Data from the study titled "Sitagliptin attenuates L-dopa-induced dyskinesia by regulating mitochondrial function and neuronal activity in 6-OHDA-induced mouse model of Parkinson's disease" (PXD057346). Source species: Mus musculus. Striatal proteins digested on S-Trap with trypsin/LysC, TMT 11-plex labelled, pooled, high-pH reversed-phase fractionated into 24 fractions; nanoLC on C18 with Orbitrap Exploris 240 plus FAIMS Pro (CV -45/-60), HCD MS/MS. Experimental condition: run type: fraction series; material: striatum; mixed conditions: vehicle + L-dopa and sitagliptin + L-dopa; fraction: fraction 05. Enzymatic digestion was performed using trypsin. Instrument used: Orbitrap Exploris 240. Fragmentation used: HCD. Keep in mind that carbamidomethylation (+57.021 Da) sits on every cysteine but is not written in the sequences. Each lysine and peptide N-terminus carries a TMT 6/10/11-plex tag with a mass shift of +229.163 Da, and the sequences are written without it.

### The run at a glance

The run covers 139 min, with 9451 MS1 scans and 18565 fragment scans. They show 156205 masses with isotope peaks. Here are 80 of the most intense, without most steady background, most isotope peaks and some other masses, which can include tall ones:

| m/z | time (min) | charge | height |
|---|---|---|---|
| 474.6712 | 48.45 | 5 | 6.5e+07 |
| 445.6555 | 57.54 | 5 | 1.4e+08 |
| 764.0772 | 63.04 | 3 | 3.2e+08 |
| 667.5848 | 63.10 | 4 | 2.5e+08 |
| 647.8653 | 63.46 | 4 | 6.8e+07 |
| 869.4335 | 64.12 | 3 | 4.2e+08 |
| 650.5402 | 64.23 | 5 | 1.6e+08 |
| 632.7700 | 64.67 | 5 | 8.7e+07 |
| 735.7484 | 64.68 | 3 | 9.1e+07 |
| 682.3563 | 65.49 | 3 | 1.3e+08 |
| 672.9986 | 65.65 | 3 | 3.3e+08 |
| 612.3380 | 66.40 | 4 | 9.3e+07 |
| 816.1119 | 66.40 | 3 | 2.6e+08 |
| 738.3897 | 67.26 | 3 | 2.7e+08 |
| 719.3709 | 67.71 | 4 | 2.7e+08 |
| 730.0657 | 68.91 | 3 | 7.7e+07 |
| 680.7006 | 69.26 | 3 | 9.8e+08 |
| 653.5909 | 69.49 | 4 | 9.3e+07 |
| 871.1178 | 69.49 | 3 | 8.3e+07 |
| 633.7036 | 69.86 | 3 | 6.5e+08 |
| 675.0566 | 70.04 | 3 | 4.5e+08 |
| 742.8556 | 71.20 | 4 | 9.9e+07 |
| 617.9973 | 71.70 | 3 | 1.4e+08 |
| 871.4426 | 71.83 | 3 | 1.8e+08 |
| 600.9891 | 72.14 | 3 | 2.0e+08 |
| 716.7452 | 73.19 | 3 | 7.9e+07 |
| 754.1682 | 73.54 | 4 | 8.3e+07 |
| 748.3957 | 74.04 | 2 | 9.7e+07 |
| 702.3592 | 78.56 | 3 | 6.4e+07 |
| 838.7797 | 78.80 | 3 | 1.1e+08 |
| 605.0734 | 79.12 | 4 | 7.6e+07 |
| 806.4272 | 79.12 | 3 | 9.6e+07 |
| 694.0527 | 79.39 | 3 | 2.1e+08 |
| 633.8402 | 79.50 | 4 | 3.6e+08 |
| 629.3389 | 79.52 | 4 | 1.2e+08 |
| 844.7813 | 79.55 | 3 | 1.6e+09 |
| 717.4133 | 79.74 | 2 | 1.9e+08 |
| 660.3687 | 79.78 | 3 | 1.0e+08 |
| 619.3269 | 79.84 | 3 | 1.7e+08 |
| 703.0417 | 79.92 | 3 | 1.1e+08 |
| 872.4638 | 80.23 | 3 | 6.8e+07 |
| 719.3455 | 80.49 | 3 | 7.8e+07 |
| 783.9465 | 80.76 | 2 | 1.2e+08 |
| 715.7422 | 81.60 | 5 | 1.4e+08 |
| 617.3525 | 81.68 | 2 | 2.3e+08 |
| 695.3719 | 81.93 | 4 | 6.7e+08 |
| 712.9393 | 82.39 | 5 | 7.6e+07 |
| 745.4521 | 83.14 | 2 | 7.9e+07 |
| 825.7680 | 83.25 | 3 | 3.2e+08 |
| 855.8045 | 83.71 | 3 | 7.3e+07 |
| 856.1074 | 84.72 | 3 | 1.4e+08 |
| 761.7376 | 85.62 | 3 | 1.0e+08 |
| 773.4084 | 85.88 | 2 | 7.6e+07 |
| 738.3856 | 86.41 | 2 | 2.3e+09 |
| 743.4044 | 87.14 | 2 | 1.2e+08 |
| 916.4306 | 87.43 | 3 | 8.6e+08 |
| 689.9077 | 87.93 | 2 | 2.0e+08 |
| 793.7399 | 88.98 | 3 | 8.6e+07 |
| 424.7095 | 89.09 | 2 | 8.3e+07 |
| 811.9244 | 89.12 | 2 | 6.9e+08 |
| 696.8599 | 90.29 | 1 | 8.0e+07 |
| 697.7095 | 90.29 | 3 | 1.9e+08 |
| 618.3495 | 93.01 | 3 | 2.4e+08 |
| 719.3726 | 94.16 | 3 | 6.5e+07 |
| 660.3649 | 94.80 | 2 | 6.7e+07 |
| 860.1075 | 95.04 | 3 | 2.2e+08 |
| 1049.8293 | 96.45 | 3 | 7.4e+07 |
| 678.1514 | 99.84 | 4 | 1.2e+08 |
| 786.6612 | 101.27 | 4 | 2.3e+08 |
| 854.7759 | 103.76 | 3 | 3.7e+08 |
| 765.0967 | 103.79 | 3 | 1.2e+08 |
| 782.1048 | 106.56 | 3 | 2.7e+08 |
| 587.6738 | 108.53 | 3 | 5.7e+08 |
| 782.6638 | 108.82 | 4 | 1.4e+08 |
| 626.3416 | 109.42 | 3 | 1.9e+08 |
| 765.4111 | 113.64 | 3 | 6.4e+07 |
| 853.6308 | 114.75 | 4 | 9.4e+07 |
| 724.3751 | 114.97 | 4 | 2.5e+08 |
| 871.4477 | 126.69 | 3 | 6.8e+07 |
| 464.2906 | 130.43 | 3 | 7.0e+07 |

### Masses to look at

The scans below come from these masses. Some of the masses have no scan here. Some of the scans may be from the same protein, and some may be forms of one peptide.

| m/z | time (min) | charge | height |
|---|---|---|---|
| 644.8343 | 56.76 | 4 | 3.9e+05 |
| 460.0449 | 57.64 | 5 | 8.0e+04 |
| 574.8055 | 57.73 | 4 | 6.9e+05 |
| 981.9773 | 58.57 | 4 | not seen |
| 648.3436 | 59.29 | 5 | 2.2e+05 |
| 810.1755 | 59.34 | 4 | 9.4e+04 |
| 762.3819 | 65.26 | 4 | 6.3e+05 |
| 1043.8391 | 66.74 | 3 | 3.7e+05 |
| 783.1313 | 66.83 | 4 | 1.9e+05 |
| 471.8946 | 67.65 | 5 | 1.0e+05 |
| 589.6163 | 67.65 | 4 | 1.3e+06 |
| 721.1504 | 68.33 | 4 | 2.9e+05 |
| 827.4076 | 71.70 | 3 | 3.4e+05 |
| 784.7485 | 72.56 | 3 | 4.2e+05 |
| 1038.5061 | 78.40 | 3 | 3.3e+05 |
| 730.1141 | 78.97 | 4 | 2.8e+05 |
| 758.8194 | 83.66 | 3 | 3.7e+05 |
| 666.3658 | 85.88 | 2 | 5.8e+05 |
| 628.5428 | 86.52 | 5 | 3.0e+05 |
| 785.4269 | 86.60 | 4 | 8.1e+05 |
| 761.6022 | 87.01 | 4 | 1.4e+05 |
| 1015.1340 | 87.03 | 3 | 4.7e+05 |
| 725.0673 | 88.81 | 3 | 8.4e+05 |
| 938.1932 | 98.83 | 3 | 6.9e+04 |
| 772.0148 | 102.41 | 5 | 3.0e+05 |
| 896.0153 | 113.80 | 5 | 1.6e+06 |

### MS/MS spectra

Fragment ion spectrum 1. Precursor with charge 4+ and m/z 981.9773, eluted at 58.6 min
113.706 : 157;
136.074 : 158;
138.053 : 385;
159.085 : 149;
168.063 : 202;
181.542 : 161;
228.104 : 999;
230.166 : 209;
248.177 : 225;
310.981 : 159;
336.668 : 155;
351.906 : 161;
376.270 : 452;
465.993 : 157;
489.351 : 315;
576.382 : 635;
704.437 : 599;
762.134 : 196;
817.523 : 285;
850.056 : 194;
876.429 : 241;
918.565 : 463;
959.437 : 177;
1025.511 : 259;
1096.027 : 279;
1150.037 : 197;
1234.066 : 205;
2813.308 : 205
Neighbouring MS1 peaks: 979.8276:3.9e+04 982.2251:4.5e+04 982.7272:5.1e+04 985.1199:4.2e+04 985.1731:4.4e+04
Peak annotations:
376.27 → y1 +K
489.35 → y2 +L
576.38 → y3 +S
704.44 → y4 +Q
817.52 → y5 +I
918.57 → y6 +T
136.07 → immonium Y
230.17 → tag ion
Proposed sequence: RM(ox)YEQQRDNLAQQSFNM(ox)EQANYTIQSLK - about even
Protein: Charged multivesicular body protein 5 (Chmp5, Q9D7S9), if the peptide is right

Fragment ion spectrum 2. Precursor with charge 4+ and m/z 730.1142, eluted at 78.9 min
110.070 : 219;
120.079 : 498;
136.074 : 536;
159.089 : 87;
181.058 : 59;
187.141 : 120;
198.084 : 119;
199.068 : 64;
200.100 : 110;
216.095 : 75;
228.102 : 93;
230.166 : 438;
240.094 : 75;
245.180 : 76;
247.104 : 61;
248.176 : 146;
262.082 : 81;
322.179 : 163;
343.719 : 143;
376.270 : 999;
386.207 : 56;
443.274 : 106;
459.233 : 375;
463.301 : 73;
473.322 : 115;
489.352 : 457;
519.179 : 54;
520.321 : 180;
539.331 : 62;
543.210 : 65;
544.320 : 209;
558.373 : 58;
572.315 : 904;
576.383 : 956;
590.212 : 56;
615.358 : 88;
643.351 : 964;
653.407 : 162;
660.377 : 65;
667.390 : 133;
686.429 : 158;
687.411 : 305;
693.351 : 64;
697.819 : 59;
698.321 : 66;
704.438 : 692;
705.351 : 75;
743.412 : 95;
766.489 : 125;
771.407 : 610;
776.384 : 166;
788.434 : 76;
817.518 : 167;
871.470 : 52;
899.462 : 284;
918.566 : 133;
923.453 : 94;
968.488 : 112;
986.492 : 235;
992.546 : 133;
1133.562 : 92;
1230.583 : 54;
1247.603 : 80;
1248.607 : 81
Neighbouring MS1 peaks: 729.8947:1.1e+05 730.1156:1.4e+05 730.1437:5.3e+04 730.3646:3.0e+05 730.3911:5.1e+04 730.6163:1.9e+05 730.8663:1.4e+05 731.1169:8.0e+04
Peak annotations:
376.27 → y1 +K
489.35 → y2 +L
245.18 → y2++
576.38 → y3 +S
704.44 → y4 +Q
817.52 → y5 +I
918.57 → y6 +T
459.23 → b2 +DN
572.32 → b3 +L
643.35 → b4 +A
771.41 → b5 +Q
899.46 → b6 +Q
986.49 → b7 +S
1133.56 → b8 +F
1247.60 → b9 +N
558.37 → y3-H2O
686.43 → y4-H2O
687.41 → y4-NH3
343.72 → y4-H2O++
968.49 → b7-H2O
1230.58 → b9-NH3
544.32 → a3
615.36 → a4
743.41 → a5
871.47 → a6
198.08 → int QS-H2O
200.10 → int AQ
216.10 → int QS
262.08 → int NM(ox)
519.18 → int NM(ox)EQ
120.08 → immonium F
136.07 → immonium Y
230.17 → tag ion
1248.61 → b9 iso1
Proposed sequence: DNLAQQSFNM(ox)EQANYTIQSLK - almost certain
Protein: Charged multivesicular body protein 5 (Chmp5, Q9D7S9)

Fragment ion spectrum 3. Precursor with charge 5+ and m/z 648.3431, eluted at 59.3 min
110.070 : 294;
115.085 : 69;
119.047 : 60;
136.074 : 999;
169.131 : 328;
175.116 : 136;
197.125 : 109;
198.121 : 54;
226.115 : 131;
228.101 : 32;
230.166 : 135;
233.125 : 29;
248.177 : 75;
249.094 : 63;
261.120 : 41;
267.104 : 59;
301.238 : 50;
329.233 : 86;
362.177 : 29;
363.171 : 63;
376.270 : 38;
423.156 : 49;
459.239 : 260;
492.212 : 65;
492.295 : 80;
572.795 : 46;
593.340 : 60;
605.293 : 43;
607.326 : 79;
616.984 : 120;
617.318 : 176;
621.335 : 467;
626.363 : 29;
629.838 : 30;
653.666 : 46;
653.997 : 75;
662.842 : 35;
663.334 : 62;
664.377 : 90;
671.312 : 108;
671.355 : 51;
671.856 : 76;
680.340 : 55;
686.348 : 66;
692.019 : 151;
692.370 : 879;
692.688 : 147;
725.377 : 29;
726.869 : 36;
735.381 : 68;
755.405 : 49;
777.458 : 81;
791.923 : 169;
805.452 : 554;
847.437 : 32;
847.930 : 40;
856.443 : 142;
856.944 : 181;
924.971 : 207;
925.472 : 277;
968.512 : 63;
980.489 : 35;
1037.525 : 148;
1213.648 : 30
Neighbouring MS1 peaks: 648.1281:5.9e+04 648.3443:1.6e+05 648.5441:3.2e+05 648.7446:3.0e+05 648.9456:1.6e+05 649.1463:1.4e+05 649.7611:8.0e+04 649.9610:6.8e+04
Peak annotations:
175.12 → y1 +R
459.24 → y3 +FH
671.31 → y5 +PD
1213.65 → y8 +GQK
607.33 → y8++
671.36 → y9++ +Q
735.38 → y10++ +Q
791.92 → y11++ +L
856.44 → y12++ +E
924.97 → y13++ +H
616.98 → y13+++
1037.53 → y15++ +PQ
692.02 → y15+++
329.23 → b1 +V
492.30 → b2 +Y
621.34 → b3 +E
692.37 → b4 +A
805.45 → b5 +L
968.51 → b6 +Y
662.84 → y9-NH3++
726.87 → y10-NH3++
847.44 → y12-H2O++
847.93 → y12-NH3++
980.49 → y14-NH3++
301.24 → a1
593.34 → a3
664.38 → a4
777.46 → a5
169.13 → int PV-CO
197.13 → int PV
198.12 → int PQ-CO
226.12 → int PQ
233.13 → int YP-CO
249.09 → int HE-H2O
261.12 → int YP
267.10 → int HE
363.17 → int PQH
492.21 → int PQHE
605.29 → int PQHEL
110.07 → immonium H
136.07 → immonium Y
230.17 → tag ion
617.32 → y13+++ iso1
671.86 → y9++ iso1
856.94 → y12++ iso1
925.47 → y13++ iso1
Proposed sequence: VYEALYPVPQHELQQGQKPDFHR - almost certain
Protein: UPF0462 protein C4orf33 homolog (D3Ertd751e, Q8BGN2)

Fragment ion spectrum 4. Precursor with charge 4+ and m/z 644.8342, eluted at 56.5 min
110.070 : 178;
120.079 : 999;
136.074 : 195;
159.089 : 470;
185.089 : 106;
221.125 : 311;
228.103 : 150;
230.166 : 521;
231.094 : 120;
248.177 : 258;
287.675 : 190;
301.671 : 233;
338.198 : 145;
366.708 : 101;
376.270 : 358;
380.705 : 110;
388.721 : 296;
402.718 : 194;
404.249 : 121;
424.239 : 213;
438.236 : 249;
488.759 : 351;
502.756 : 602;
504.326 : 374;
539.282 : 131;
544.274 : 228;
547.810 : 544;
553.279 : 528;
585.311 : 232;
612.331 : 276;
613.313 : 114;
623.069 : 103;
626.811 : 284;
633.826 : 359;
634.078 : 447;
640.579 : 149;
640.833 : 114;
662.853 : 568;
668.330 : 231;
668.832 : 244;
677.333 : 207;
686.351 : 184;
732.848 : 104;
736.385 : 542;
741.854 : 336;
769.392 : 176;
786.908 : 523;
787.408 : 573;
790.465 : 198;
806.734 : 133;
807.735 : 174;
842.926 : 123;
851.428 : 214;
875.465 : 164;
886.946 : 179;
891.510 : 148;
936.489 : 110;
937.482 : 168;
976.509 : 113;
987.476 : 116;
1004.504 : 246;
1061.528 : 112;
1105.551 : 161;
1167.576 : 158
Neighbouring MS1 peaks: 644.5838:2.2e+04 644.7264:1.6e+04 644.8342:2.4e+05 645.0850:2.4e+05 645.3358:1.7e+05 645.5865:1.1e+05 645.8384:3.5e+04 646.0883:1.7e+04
Peak annotations:
376.27 → y1 +K
504.33 → y2 +Q
404.25 → y4++ +FR
547.81 → y6++ +WT
612.33 → y7++ +E
662.85 → y8++ +T
736.39 → y9++ +F
786.91 → y10++ +T
851.43 → y11++ +E
886.95 → y12++ +A
301.67 → b3++ +RSE
402.72 → b5++ +TT
875.47 → b6 +A
438.24 → b6++
1004.50 → b7 +E
502.76 → b7++
1105.55 → b8 +T
553.28 → b8++
626.81 → b9++ +F
677.33 → b10++ +T
741.85 → b11++ +E
790.47 → y4-NH3
891.51 → y5-NH3
585.31 → b3-NH3
686.35 → b4-NH3
787.41 → b5-NH3
987.48 → b7-NH3
544.27 → b8-H2O++
668.33 → b10-H2O++
732.85 → b11-H2O++
976.51 → a7
640.58 → parent-NH3++++
231.09 → int ET
120.08 → immonium F
159.09 → immonium W
230.17 → tag ion
640.83 → parent-NH3++++ iso1
668.83 → b10-H2O++ iso1
Proposed sequence: RSETTAETFTEWTFRQK - almost certain
Protein: Sodium channel regulatory subunit beta-1 (Scn1b, P97952)

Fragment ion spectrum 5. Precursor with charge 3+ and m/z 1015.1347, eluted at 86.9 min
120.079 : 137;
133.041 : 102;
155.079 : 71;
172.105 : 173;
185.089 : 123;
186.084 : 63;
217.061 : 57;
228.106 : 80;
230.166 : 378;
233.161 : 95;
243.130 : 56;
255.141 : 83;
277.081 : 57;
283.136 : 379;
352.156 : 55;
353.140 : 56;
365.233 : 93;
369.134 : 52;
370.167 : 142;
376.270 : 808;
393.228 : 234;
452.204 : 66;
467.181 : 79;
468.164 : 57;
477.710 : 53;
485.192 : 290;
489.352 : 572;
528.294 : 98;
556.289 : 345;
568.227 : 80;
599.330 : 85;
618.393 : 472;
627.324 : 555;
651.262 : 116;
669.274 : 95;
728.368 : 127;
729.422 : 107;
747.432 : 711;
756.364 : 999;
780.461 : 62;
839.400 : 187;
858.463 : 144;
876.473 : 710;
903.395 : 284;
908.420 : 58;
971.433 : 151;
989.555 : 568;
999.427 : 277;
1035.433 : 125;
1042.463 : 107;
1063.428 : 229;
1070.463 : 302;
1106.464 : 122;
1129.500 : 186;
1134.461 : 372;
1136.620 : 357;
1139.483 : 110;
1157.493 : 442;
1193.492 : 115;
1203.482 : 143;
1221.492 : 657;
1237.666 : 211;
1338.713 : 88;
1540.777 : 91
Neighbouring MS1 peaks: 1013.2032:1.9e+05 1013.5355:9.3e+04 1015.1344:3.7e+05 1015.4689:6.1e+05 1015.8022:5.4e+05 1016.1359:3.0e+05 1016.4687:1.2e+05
Peak annotations:
376.27 → y1 +K
489.35 → y2 +L
618.39 → y3 +E
747.43 → y4 +E
876.47 → y5 +E
989.56 → y6 +L
1136.62 → y7 +F
1237.67 → y8 +T
1338.71 → y9 +T
1540.78 → y11 +SD
393.23 → b1 +Y
556.29 → b2 +Y
627.32 → b3 +A
756.36 → b4 +E
903.40 → b5 +M(ox)
1063.43 → b6 +C
1134.46 → b7 +A
1221.49 → b8 +S
729.42 → y4-H2O
858.46 → y5-H2O
839.40 → b5-CH4SO
999.43 → b6-CH4SO
1070.46 → b7-CH4SO
1157.49 → b8-CH4SO
1203.48 → b8-H2O
365.23 → a1
528.29 → a2
599.33 → a3
728.37 → a4
1035.43 → a6
1106.46 → a7
1193.49 → a8
155.08 → int PG
185.09 → int SP
186.08 → int GQ
243.13 → int LE
277.08 → int EM(ox)
283.14 → int PGQ
370.17 → int SPGQ
485.19 → int PGQSD
120.08 → immonium F
133.04 → immonium C(cam)
230.17 → tag ion
Proposed sequence: YYAEM(ox)CASPGQSDTTFLEEELK - almost certain
Protein: Glucose 1,6-bisphosphate synthase (Pgm2l1, Q8CAA7)

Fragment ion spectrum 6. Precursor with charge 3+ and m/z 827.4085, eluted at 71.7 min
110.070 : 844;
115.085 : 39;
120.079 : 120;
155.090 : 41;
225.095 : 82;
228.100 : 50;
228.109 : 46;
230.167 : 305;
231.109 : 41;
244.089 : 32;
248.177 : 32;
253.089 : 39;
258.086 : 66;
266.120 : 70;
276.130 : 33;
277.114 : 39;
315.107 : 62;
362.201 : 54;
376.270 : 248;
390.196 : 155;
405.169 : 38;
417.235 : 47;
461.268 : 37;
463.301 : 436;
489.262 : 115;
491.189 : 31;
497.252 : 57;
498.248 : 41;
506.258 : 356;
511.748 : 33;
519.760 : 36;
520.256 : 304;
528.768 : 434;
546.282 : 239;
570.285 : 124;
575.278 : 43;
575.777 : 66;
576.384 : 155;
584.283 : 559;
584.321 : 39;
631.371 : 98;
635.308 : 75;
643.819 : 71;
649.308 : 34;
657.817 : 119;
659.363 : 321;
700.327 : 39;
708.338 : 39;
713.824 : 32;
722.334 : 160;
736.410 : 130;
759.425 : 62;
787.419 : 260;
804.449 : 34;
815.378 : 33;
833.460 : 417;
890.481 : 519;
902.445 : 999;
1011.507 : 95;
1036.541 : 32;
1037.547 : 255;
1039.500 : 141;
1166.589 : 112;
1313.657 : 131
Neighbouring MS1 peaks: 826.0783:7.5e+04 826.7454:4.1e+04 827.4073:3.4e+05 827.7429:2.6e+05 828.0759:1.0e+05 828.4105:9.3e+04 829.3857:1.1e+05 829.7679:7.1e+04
Peak annotations:
376.27 → y1 +K
463.30 → y2 +S
576.38 → y3 +I
736.41 → y4 +C
833.46 → y5 +P
417.24 → y5++
890.48 → y6 +G
1037.55 → y7 +F
1166.59 → y8 +E
1313.66 → y9 +F
390.20 → b1 +C
489.26 → b2 +V
546.28 → b3 +G
659.36 → b4 +L
787.42 → b5 +Q
902.45 → b6 +D
1039.50 → b7 +H
520.26 → b7++
584.28 → b8++ +Q
657.82 → b9++ +F
722.33 → b10++ +E
575.28 → b8-H2O++
649.31 → b9-NH3++
713.82 → b10-NH3++
815.38 → b12-H2O++
362.20 → a1
461.27 → a2
631.37 → a4
759.43 → a5
1011.51 → a7
225.10 → int DH-CO
244.09 → int QD
253.09 → int DH
258.09 → int PC
266.12 → int HQ
276.13 → int QF
277.11 → int FE
315.11 → int GPC
405.17 → int QFE
110.07 → immonium H
120.08 → immonium F
230.17 → tag ion
Proposed sequence: CVGLQDHQFEFGPCISK - almost certain
Protein: Reversion-inducing cysteine-rich protein with Kazal motifs (Reck, Q9Z0J1)

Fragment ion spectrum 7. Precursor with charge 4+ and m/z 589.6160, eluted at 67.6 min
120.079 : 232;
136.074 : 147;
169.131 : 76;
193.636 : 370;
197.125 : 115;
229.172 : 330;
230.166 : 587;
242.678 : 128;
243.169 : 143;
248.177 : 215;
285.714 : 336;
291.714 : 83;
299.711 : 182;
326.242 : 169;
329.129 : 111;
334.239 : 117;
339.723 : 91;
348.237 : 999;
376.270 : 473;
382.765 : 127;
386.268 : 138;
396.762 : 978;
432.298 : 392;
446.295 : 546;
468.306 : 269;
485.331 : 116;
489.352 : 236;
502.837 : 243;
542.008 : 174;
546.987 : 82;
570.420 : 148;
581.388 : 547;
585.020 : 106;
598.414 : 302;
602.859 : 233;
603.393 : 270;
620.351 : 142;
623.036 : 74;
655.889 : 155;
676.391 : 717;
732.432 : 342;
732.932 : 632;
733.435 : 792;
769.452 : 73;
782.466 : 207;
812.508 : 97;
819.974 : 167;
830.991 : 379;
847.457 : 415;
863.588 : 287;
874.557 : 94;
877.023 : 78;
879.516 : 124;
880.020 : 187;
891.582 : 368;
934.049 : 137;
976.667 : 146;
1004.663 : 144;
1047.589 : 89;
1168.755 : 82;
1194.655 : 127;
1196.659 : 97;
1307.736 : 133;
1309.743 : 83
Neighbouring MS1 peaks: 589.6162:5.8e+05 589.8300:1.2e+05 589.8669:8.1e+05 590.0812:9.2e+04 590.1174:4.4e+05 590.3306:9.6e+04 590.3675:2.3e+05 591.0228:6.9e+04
Peak annotations:
376.27 → y1 +K
489.35 → y2 +L
603.39 → y3 +N
732.43 → y4 +E
847.46 → y5 +D
602.86 → y6++ +K
676.39 → y7++ +F
732.93 → y8++ +I
782.47 → y9++ +V
830.99 → y10++ +P
879.52 → y11++ +P
386.27 → b1 +R
193.64 → b1++
485.33 → b2 +V
243.17 → b2++
598.41 → b3 +L
299.71 → b3++
348.24 → b4++ +P
396.76 → b5++ +P
891.58 → b6 +V
446.30 → b6++
1004.66 → b7 +I
502.84 → b7++
812.51 → b10++ +FKD
542.01 → b10+++
877.02 → b11++ +E
585.02 → b11+++
934.05 → b12++ +N
623.04 → b12+++
468.31 → b2-NH3
581.39 → b3-NH3
339.72 → b4-NH3++
874.56 → b6-NH3
570.42 → a3
863.59 → a6
976.67 → a7
169.13 → int PV-CO
197.13 → int PV
620.35 → int FKD
733.44 → int IFKD
120.08 → immonium F
230.17 → tag ion
880.02 → y11++ iso1
Proposed sequence: RVLPPVIFKDENLK - almost certain
Protein: Small ribosomal subunit protein mS22 (Mrps22, Q9CXW2)

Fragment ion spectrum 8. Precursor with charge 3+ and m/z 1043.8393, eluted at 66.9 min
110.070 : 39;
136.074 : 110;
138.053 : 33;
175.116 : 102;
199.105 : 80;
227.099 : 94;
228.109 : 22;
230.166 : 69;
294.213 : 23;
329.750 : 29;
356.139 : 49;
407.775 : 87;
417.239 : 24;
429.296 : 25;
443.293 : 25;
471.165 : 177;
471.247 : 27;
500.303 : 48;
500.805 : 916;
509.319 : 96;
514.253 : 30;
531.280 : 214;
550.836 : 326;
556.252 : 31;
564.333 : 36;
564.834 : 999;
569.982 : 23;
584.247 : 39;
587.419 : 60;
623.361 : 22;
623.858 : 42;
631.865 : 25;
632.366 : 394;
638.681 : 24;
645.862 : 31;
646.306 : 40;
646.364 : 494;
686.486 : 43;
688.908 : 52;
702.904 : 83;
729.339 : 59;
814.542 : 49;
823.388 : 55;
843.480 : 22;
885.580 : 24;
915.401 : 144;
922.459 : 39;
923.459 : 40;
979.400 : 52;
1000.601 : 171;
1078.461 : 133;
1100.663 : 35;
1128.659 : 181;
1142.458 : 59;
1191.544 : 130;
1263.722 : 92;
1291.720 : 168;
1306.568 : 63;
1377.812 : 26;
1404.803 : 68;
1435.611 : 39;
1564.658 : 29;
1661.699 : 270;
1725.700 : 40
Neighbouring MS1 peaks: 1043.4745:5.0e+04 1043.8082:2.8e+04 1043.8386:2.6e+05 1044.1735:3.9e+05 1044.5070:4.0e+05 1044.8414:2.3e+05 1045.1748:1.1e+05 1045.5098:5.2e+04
Peak annotations:
175.12 → y1 +R
417.24 → y3 +IE
531.28 → y4 +N
646.31 → y5 +D
979.40 → y8 +GEM(ox)
1142.46 → y9 +Y
1725.70 → y14
587.42 → b1 +K
294.21 → b1++
686.49 → b2 +V
814.54 → b3 +Q
407.78 → b3++
885.58 → b4 +A
443.29 → b4++
1000.60 → b5 +D
500.81 → b5++
1128.66 → b6 +Q
564.83 → b6++
1291.72 → b7 +Y
646.36 → b7++
1404.80 → b8 +I
702.90 → b8++
514.25 → y4-NH3
729.34 → y6-CH4SO
915.40 → y8-CH4SO
1078.46 → y9-CH4SO
1191.54 → y10-CH4SO
1306.57 → y11-CH4SO
1435.61 → y12-CH4SO
1564.66 → y13-CH4SO
1661.70 → y14-CH4SO
1100.66 → a6
1263.72 → a7
199.11 → int PE-CO
227.10 → int PE
356.14 → int PEE
471.17 → int PEED
584.25 → int PEEDI
136.07 → immonium Y
230.17 → tag ion
Proposed sequence: KVQADQYIPEEDIYGEM(ox)DNIER - almost certain
Protein: MICAL-like protein 1 (Micall1, Q8BGT6)

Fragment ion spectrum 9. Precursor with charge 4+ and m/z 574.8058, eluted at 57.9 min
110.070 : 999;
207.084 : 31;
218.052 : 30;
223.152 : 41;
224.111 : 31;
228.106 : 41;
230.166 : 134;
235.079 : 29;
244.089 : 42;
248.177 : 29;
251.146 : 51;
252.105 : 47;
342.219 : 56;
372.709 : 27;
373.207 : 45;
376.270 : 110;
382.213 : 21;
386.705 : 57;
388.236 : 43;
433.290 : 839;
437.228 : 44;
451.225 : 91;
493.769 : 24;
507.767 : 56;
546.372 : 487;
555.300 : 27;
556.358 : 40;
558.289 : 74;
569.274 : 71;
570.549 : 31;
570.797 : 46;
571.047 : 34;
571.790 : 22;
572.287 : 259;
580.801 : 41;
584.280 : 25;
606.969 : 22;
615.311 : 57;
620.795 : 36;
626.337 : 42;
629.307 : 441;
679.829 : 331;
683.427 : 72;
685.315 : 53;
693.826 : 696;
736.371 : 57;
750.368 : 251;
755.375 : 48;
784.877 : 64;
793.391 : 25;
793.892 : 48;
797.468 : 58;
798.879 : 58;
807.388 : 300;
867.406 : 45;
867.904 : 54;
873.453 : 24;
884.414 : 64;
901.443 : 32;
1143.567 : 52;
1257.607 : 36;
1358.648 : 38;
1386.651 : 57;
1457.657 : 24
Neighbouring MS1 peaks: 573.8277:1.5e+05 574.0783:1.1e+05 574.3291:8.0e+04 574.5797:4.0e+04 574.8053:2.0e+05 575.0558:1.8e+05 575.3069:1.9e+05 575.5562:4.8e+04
Peak annotations:
376.27 → y1 +K
433.29 → y2 +G
546.37 → y3 +L
683.43 → y4 +H
342.22 → y4++
797.47 → y5 +N
386.71 → b5++
901.44 → b6 +E
451.23 → b6++
507.77 → b7++ +L
1143.57 → b8 +E
572.29 → b8++
1257.61 → b9 +N
629.31 → b9++
1386.65 → b10 +E
693.83 → b10++
750.37 → b11++ +L
807.39 → b12++ +N
584.28 → b13+++ +H
555.30 → b3-NH3
626.34 → b4-NH3
755.38 → b5-NH3
884.41 → b6-NH3
620.80 → b9-NH3++
685.32 → b10-NH3++
798.88 → b12-NH3++
867.41 → b13-NH3++
388.24 → a2
873.45 → a6
1358.65 → a10
570.55 → parent-NH3++++
223.15 → int HL-CO
224.11 → int NH-CO
244.09 → int EN
251.15 → int HL
252.11 → int NH
110.07 → immonium H
230.17 → tag ion
570.80 → parent-NH3++++ iso1
571.05 → parent-NH3++++ iso2
867.90 → b13-NH3++ iso1
Proposed sequence: GERAEELENELNHLGK - almost certain
Protein: Girdin (Ccdc88a, Q5SNZ0)

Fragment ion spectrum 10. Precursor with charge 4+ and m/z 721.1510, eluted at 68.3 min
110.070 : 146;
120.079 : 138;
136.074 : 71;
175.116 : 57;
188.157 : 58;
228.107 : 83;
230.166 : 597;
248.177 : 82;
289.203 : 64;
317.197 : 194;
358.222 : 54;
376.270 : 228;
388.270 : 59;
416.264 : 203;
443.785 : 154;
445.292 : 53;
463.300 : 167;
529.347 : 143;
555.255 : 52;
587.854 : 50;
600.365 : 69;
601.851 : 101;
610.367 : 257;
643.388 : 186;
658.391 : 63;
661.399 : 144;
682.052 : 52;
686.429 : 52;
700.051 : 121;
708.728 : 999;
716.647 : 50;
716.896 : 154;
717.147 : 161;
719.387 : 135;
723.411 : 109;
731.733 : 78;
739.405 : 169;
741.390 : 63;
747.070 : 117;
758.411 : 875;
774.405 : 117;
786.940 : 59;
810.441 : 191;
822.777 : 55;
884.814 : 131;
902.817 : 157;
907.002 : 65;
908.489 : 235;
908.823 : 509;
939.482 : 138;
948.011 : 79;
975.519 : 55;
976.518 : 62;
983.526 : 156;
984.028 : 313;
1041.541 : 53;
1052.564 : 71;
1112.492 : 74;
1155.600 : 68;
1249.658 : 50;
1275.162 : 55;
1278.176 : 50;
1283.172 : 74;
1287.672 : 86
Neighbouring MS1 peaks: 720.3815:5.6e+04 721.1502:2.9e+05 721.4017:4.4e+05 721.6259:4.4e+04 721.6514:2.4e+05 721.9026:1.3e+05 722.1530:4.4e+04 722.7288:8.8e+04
Peak annotations:
376.27 → y1 +K
463.30 → y2 +S
610.37 → y3 +F
739.41 → y4 +E
810.44 → y5 +A
939.48 → y6 +E
1052.56 → y7 +L
719.39 → y10++ +QTR
708.73 → y14+++
747.07 → y15+++ +N(deam)
822.78 → y17+++ +LN
317.20 → b1 +S
416.26 → b2 +V
529.35 → b3 +L
643.39 → b4 +N
758.41 → b5 +N(deam)
601.85 → b7++ +SK
658.39 → b8++ +L
786.94 → b10++ +EQ
445.29 → y2-H2O
741.39 → b5-NH3
907.00 → b12-NH3++
289.20 → a1
388.27 → a2
716.65 → parent-H2O++++
716.90 → parent-NH3++++
120.08 → immonium F
230.17 → tag ion
717.15 → parent-NH3++++ iso1
Proposed sequence: SVLNN(deam)SKLEQTRLEAEFSK - almost certain
Protein: Girdin (Ccdc88a, Q5SNZ0)

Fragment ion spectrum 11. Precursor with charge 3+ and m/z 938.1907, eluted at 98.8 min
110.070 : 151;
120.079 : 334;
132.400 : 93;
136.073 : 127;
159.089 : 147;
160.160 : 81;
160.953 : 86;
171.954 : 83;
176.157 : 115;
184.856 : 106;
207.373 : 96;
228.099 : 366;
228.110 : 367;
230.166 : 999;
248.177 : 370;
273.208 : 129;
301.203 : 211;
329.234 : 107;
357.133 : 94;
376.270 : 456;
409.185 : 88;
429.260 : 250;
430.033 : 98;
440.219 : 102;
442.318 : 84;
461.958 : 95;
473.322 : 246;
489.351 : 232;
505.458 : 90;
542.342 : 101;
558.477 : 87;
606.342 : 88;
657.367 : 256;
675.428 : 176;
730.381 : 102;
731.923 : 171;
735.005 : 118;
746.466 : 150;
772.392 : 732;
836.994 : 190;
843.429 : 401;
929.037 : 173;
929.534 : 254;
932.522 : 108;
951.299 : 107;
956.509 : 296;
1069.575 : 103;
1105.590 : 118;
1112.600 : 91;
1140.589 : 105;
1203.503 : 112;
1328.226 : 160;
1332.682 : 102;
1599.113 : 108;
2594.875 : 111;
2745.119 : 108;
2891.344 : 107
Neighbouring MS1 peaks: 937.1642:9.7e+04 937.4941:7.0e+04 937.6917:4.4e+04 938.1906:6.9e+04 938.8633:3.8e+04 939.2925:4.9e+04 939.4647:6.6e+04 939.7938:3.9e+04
Peak annotations:
376.27 → y1 +K
489.35 → y2 +L
675.43 → y3 +W
746.47 → y4 +A
1105.59 → y7 +ETE
731.92 → y8++ +K
836.99 → y10++ +PL
929.04 → y12++ +PS
301.20 → b1 +A
429.26 → b2 +Q
542.34 → b3 +L
657.37 → b4 +D
772.39 → b5 +D
843.43 → b6 +A
956.51 → b7 +L
1140.59 → b9 +PS
1069.58 → b16++
273.21 → a1
1112.60 → a9
932.52 → parent-NH3+++
159.09 → immonium W
230.17 → tag ion
929.53 → y12++ iso1
Proposed sequence: AQLDDALPSPLKETEAWLK - almost certain
Protein: Nesprin-2 (Syne2, Q6ZWQ0)

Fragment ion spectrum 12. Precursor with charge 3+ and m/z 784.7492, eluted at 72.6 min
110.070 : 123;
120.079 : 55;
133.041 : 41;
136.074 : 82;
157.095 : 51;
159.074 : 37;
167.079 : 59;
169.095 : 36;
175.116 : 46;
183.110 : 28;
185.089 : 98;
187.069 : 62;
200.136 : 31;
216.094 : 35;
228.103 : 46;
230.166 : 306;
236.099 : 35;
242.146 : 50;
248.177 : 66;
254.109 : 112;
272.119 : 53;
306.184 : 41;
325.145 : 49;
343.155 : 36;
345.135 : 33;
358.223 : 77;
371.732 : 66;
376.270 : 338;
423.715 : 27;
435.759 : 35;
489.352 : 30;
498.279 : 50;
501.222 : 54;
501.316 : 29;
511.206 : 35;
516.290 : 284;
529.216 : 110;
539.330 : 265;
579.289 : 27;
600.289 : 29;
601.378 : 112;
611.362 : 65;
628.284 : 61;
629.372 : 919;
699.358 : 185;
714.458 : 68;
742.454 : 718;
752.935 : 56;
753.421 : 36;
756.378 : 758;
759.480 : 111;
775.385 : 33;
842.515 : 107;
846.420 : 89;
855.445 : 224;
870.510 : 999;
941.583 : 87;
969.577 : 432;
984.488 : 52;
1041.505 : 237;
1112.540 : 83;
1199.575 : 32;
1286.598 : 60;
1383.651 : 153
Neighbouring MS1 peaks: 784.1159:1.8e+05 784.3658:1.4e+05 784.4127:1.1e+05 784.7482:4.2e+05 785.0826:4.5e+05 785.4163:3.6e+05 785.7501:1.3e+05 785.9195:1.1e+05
Peak annotations:
376.27 → y1 +K
539.33 → y2 +Y
699.36 → y3 +C
756.38 → y4 +G
855.45 → y5 +V
984.49 → y6 +E
1041.51 → y7 +G
1112.54 → y8 +A
1199.58 → y9 +S
600.29 → y9++
1286.60 → y10 +S
1383.65 → y11 +P
358.22 → b1 +Q
516.29 → b3 +GT
629.37 → b4 +L
742.45 → b5 +I
870.51 → b6 +Q
969.58 → b7 +V
498.28 → b3-H2O
611.36 → b4-H2O
601.38 → a4
714.46 → a5
842.52 → a6
941.58 → a7
157.10 → int VG
159.07 → int GT
167.08 → int PS-H2O
185.09 → int PS
187.07 → int GE
216.09 → int SAG
242.15 → int IQ
254.11 → int PSS-H2O
272.12 → int PSS
343.16 → int PSSA
345.14 → int SAGE
529.22 → int PSSAGE
133.04 → immonium C(cam)
136.07 → immonium Y
230.17 → tag ion
Proposed sequence: QGTLIQVPSSAGEVGCYK - almost certain
Protein: Reversion-inducing cysteine-rich protein with Kazal motifs (Reck, Q9Z0J1)

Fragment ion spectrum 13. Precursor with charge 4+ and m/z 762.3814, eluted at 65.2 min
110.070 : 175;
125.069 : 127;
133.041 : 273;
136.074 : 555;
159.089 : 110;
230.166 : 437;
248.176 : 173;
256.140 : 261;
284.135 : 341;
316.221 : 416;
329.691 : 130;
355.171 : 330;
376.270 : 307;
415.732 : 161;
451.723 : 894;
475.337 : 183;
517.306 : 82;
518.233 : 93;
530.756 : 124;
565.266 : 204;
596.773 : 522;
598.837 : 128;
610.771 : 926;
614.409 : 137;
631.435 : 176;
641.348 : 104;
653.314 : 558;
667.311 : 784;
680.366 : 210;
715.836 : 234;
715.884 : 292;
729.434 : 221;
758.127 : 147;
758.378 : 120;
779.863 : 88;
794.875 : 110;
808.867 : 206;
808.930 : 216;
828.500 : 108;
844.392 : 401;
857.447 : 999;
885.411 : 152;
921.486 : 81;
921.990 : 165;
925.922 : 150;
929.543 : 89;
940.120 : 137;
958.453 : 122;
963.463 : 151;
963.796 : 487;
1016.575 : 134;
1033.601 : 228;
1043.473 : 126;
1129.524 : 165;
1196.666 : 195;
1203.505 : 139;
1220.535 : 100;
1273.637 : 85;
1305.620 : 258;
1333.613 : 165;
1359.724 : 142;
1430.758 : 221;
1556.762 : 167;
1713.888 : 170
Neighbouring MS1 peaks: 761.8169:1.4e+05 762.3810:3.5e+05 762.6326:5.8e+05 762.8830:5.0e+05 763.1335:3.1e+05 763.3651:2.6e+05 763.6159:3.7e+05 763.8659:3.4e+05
Peak annotations:
376.27 → y1 +K
475.34 → y2 +V
631.44 → y3 +R
316.22 → y3++
1033.60 → y7
517.31 → y7++
1196.67 → y8 +Y
598.84 → y8++
1359.72 → y9 +Y
680.37 → y9++
1430.76 → y10 +A
715.88 → y10++
808.93 → y11++ +W
1713.89 → y12 +P
857.45 → y12++
329.69 → b5++
451.72 → b7++ +ED
530.76 → b9++ +SA
1220.54 → b10 +C
610.77 → b10++
1333.61 → b11 +I
667.31 → b11++
715.84 → b12++ +P
844.39 → b14++ +WA
925.92 → b15++ +Y
614.41 → y3-NH3
729.43 → y4-NH3
828.50 → y5-NH3
929.54 → y6-NH3
1016.58 → y7-NH3
641.35 → b5-NH3
885.41 → b7-NH3
1043.47 → b9-NH3
1203.51 → b10-NH3
1305.62 → a11
758.13 → parent-NH3++++
256.14 → int PW-CO
284.14 → int PW
355.17 → int PWA
518.23 → int PWAY
133.04 → immonium C(cam)
136.07 → immonium Y
159.09 → immonium W
230.17 → tag ion
758.38 → parent-NH3++++ iso1
Proposed sequence: SGAGREDSACIPWAYYSTVDRVK - almost certain
Protein: Ceruloplasmin (Cp, Q61147)

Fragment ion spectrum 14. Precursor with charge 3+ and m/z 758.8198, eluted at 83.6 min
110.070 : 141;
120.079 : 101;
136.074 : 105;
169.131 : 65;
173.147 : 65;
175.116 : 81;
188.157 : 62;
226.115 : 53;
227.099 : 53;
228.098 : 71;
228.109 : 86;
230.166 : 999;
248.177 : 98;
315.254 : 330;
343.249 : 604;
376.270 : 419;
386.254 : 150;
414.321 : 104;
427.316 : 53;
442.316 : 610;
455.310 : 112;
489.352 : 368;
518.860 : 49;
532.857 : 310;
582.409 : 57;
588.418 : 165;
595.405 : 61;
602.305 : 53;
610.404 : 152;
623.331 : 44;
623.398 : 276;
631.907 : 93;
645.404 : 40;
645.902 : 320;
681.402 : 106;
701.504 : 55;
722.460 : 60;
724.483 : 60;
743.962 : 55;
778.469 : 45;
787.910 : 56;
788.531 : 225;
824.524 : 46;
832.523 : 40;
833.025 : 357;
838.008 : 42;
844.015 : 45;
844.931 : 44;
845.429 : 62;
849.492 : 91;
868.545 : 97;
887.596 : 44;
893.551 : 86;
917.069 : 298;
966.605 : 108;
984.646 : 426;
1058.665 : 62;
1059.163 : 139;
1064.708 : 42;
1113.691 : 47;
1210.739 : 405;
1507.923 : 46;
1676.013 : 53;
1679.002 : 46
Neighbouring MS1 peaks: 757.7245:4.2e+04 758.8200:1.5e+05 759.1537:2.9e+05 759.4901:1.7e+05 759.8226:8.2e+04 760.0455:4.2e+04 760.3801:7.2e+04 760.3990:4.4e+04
Peak annotations:
376.27 → y1 +K
489.35 → y2 +L
588.42 → y3 +V
701.50 → y4 +L
788.53 → y5 +S
887.60 → y6 +V
984.65 → y7 +P
1113.69 → y8 +E
1210.74 → y9 +P
833.03 → y11++ +PK
868.55 → y12++ +A
917.07 → y13++ +P
966.61 → y14++ +V
343.25 → b1 +I
442.32 → b2 +V
610.40 → b4 +PA
1064.71 → b6 +PK
532.86 → b6++
645.90 → b8++ +PE
743.96 → b10++ +PV
844.02 → b12++ +SL
893.55 → b13++ +V
386.25 → y5-NH3++
778.47 → b11-H2O++
315.25 → a1
414.32 → a2
582.41 → a4
227.10 → int PE
427.32 → int PK-CO
455.31 → int PK
623.33 → int PEPVSL
623.40 → int PAPK
681.40 → int PKPE
849.49 → int PAPKPE
230.17 → tag ion
Proposed sequence: IVPAPKPEPVSLVLK - almost certain
Protein: MLX-interacting protein (Mlxip, Q2VPU4)

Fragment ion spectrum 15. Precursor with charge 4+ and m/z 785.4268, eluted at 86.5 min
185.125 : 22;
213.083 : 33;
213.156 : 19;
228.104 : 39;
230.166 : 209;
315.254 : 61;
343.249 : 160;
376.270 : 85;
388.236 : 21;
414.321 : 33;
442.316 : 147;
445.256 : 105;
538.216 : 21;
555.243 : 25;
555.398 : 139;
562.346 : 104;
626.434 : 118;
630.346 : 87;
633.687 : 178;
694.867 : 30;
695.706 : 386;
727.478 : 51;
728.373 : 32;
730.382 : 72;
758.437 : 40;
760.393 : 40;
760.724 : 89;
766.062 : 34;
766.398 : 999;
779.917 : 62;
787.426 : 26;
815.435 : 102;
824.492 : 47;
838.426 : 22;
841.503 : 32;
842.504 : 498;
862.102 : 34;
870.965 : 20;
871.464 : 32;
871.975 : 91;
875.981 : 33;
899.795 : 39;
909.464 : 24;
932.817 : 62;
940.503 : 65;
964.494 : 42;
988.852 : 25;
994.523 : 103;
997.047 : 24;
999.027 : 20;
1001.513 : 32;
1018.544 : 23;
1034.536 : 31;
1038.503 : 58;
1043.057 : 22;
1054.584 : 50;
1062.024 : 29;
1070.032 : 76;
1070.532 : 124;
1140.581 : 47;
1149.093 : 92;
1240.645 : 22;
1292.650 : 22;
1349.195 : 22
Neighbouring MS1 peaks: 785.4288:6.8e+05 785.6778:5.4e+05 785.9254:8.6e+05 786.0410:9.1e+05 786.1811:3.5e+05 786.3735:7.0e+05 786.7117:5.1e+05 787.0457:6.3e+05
Peak annotations:
376.27 → y1 +K
562.35 → y2 +W
388.24 → y4++ +GR
445.26 → y5++ +N
1018.54 → y6 +E
630.35 → y8++ +LQ
694.87 → y9++ +E
730.38 → y10++ +A
779.92 → y11++ +V
815.44 → y12++ +A
871.98 → y13++ +L
633.69 → y14+++ +R
1043.06 → y16++ +AD
695.71 → y16+++
1149.09 → y18++ +PD
766.40 → y18+++
838.43 → y20+++ +TD
1292.65 → y21++ +A
862.10 → y21+++
1349.20 → y22++ +L
899.80 → y22+++
932.82 → y23+++ +V
343.25 → b1 +I
442.32 → b2 +V
555.40 → b3 +L
626.43 → b4 +A
727.48 → b5 +T
842.50 → b6 +D
1054.58 → b8 +PD
1240.65 → b10 +AD
875.98 → b15++
940.50 → b16++ +E
997.05 → b17++ +L
758.44 → y4-NH3
1001.51 → y6-NH3
999.03 → y15-NH3++
1034.54 → y16-NH3++
1140.58 → y18-NH3++
824.49 → b6-H2O
315.25 → a1
414.32 → a2
185.13 → int LA
213.08 → int DP
213.16 → int VL
555.24 → int PDADR
230.17 → tag ion
Proposed sequence: IVLATDPDADRLAVAELQENGRWK - almost certain
Protein: Glucose 1,6-bisphosphate synthase (Pgm2l1, Q8CAA7)

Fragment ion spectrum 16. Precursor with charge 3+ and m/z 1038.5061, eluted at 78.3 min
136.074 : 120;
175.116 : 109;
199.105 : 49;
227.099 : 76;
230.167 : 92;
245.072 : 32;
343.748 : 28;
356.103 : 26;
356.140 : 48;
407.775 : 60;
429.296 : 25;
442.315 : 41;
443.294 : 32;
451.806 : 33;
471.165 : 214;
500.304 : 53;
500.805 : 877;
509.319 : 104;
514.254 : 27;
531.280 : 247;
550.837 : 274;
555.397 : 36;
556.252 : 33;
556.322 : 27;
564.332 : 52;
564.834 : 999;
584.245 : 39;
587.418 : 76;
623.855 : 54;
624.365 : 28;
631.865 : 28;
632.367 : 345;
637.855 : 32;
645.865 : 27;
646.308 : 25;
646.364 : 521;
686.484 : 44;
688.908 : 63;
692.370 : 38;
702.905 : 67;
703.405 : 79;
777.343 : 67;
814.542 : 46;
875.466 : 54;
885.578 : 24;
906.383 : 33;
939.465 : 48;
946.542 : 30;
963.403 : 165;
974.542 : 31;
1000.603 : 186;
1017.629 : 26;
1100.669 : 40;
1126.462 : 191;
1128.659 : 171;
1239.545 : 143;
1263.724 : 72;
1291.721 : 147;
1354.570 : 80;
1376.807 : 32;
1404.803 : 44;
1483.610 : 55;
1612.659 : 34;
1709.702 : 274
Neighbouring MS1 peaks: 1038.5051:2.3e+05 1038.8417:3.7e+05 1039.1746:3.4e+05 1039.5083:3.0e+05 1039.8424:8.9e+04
Compared with scan 8, this peptide measures about 16.00 Da lighter. Recurring here: scan 8's b6++, b7, b7++, b8, b8++, y1, y4 and y5. Shifted by that mass: scan 8's y8 to 963.40, y9 to 1126.46, y14 to 1709.70.
Peak annotations:
175.12 → y1 +R
531.28 → y4 +NIE
646.31 → y5 +D
777.34 → y6 +M
906.38 → y7 +E
963.40 → y8 +G
1126.46 → y9 +Y
1239.55 → y10 +I
1354.57 → y11 +D
1483.61 → y12 +E
1612.66 → y13 +E
1709.70 → y14 +P
587.42 → b1 +K
686.48 → b2 +V
343.75 → b2++
814.54 → b3 +Q
407.78 → b3++
885.58 → b4 +A
443.29 → b4++
1000.60 → b5 +D
500.81 → b5++
1128.66 → b6 +Q
564.83 → b6++
1291.72 → b7 +Y
646.36 → b7++
1404.80 → b8 +I
702.91 → b8++
514.25 → y4-NH3
556.32 → b6-NH3++
637.86 → b7-NH3++
1100.67 → a6
1263.72 → a7
1376.81 → a8
199.11 → int PE-CO
227.10 → int PE
245.07 → int ED
356.14 → int PEE
471.17 → int PEED
584.25 → int PEEDI
136.07 → immonium Y
230.17 → tag ion
703.41 → b8++ iso1
Proposed sequence: KVQADQYIPEEDIYGEMDNIER - almost certain
Protein: MICAL-like protein 1 (Micall1, Q8BGT6)

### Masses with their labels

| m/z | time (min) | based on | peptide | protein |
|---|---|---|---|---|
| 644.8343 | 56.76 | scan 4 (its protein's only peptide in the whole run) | RSETTAETFTEWTFRQK | Scn1b (rests on one peptide) |
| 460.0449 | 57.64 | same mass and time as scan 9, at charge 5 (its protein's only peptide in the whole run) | GERAEELENELNHLGK | Ccdc88a (rests on one peptide) |
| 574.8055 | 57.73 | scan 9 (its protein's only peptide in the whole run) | GERAEELENELNHLGK | Ccdc88a (rests on one peptide) |
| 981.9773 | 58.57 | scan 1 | RM(ox)YEQQRDNLAQQSFNM(ox)EQANYTIQSLK (uncertain) | Chmp5, if the peptide is right |
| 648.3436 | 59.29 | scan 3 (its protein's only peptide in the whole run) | VYEALYPVPQHELQQGQKPDFHR | D3Ertd751e (rests on one peptide) |
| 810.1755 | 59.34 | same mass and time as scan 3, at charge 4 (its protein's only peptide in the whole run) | VYEALYPVPQHELQQGQKPDFHR | D3Ertd751e (rests on one peptide) |
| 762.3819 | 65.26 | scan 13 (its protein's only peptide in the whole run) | SGAGREDSACIPWAYYSTVDRVK | Cp (rests on one peptide) |
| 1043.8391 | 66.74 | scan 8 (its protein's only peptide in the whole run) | KVQADQYIPEEDIYGEM(ox)DNIER | Micall1 (rests on one peptide) |
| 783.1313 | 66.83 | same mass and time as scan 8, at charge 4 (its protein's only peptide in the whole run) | KVQADQYIPEEDIYGEM(ox)DNIER | Micall1 (rests on one peptide) |
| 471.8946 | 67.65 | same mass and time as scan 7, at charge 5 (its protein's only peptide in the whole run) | RVLPPVIFKDENLK | Mrps22 (rests on one peptide) |
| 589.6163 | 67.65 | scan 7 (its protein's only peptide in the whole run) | RVLPPVIFKDENLK | Mrps22 (rests on one peptide) |
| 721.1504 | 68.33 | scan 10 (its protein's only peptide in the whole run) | SVLNN(deam)SKLEQTRLEAEFSK | Ccdc88a (rests on one peptide) |
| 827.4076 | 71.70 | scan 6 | CVGLQDHQFEFGPCISK | Reck |
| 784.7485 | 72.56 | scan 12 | QGTLIQVPSSAGEVGCYK | Reck |
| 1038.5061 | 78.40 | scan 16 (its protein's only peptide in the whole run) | KVQADQYIPEEDIYGEMDNIER | Micall1 (rests on one peptide) |
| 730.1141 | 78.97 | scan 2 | DNLAQQSFNM(ox)EQANYTIQSLK | Chmp5 |
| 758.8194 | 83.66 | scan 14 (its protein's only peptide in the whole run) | IVPAPKPEPVSLVLK | Mlxip (rests on one peptide) |
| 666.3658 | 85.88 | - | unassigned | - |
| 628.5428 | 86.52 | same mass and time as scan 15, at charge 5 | IVLATDPDADRLAVAELQENGRWK | Pgm2l1 |
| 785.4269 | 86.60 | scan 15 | IVLATDPDADRLAVAELQENGRWK | Pgm2l1 |
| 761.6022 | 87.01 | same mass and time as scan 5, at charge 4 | YYAEM(ox)CASPGQSDTTFLEEELK | Pgm2l1 |
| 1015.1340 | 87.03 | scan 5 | YYAEM(ox)CASPGQSDTTFLEEELK | Pgm2l1 |
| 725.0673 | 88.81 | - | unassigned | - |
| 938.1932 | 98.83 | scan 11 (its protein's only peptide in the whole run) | AQLDDALPSPLKETEAWLK | Syne2 (rests on one peptide) |
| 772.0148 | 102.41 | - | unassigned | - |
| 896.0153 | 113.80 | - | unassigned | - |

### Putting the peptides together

- Scans 5 and 15: 2 peptides of Glucose 1,6-bisphosphate synthase (Pgm2l1, Q8CAA7). These scans cover residues 327-350 and 577-598 of its 621 residues.
- Scans 6 and 12: 2 peptides of Reversion-inducing cysteine-rich protein with Kazal motifs (Reck, Q9Z0J1). These scans cover residues 539-556 and 658-674 of its 971 residues.
- Scans 9 and 10: 2 peptides of Girdin (Ccdc88a, Q5SNZ0). These scans cover residues 624-639 and 1273-1291 of its 1873 residues.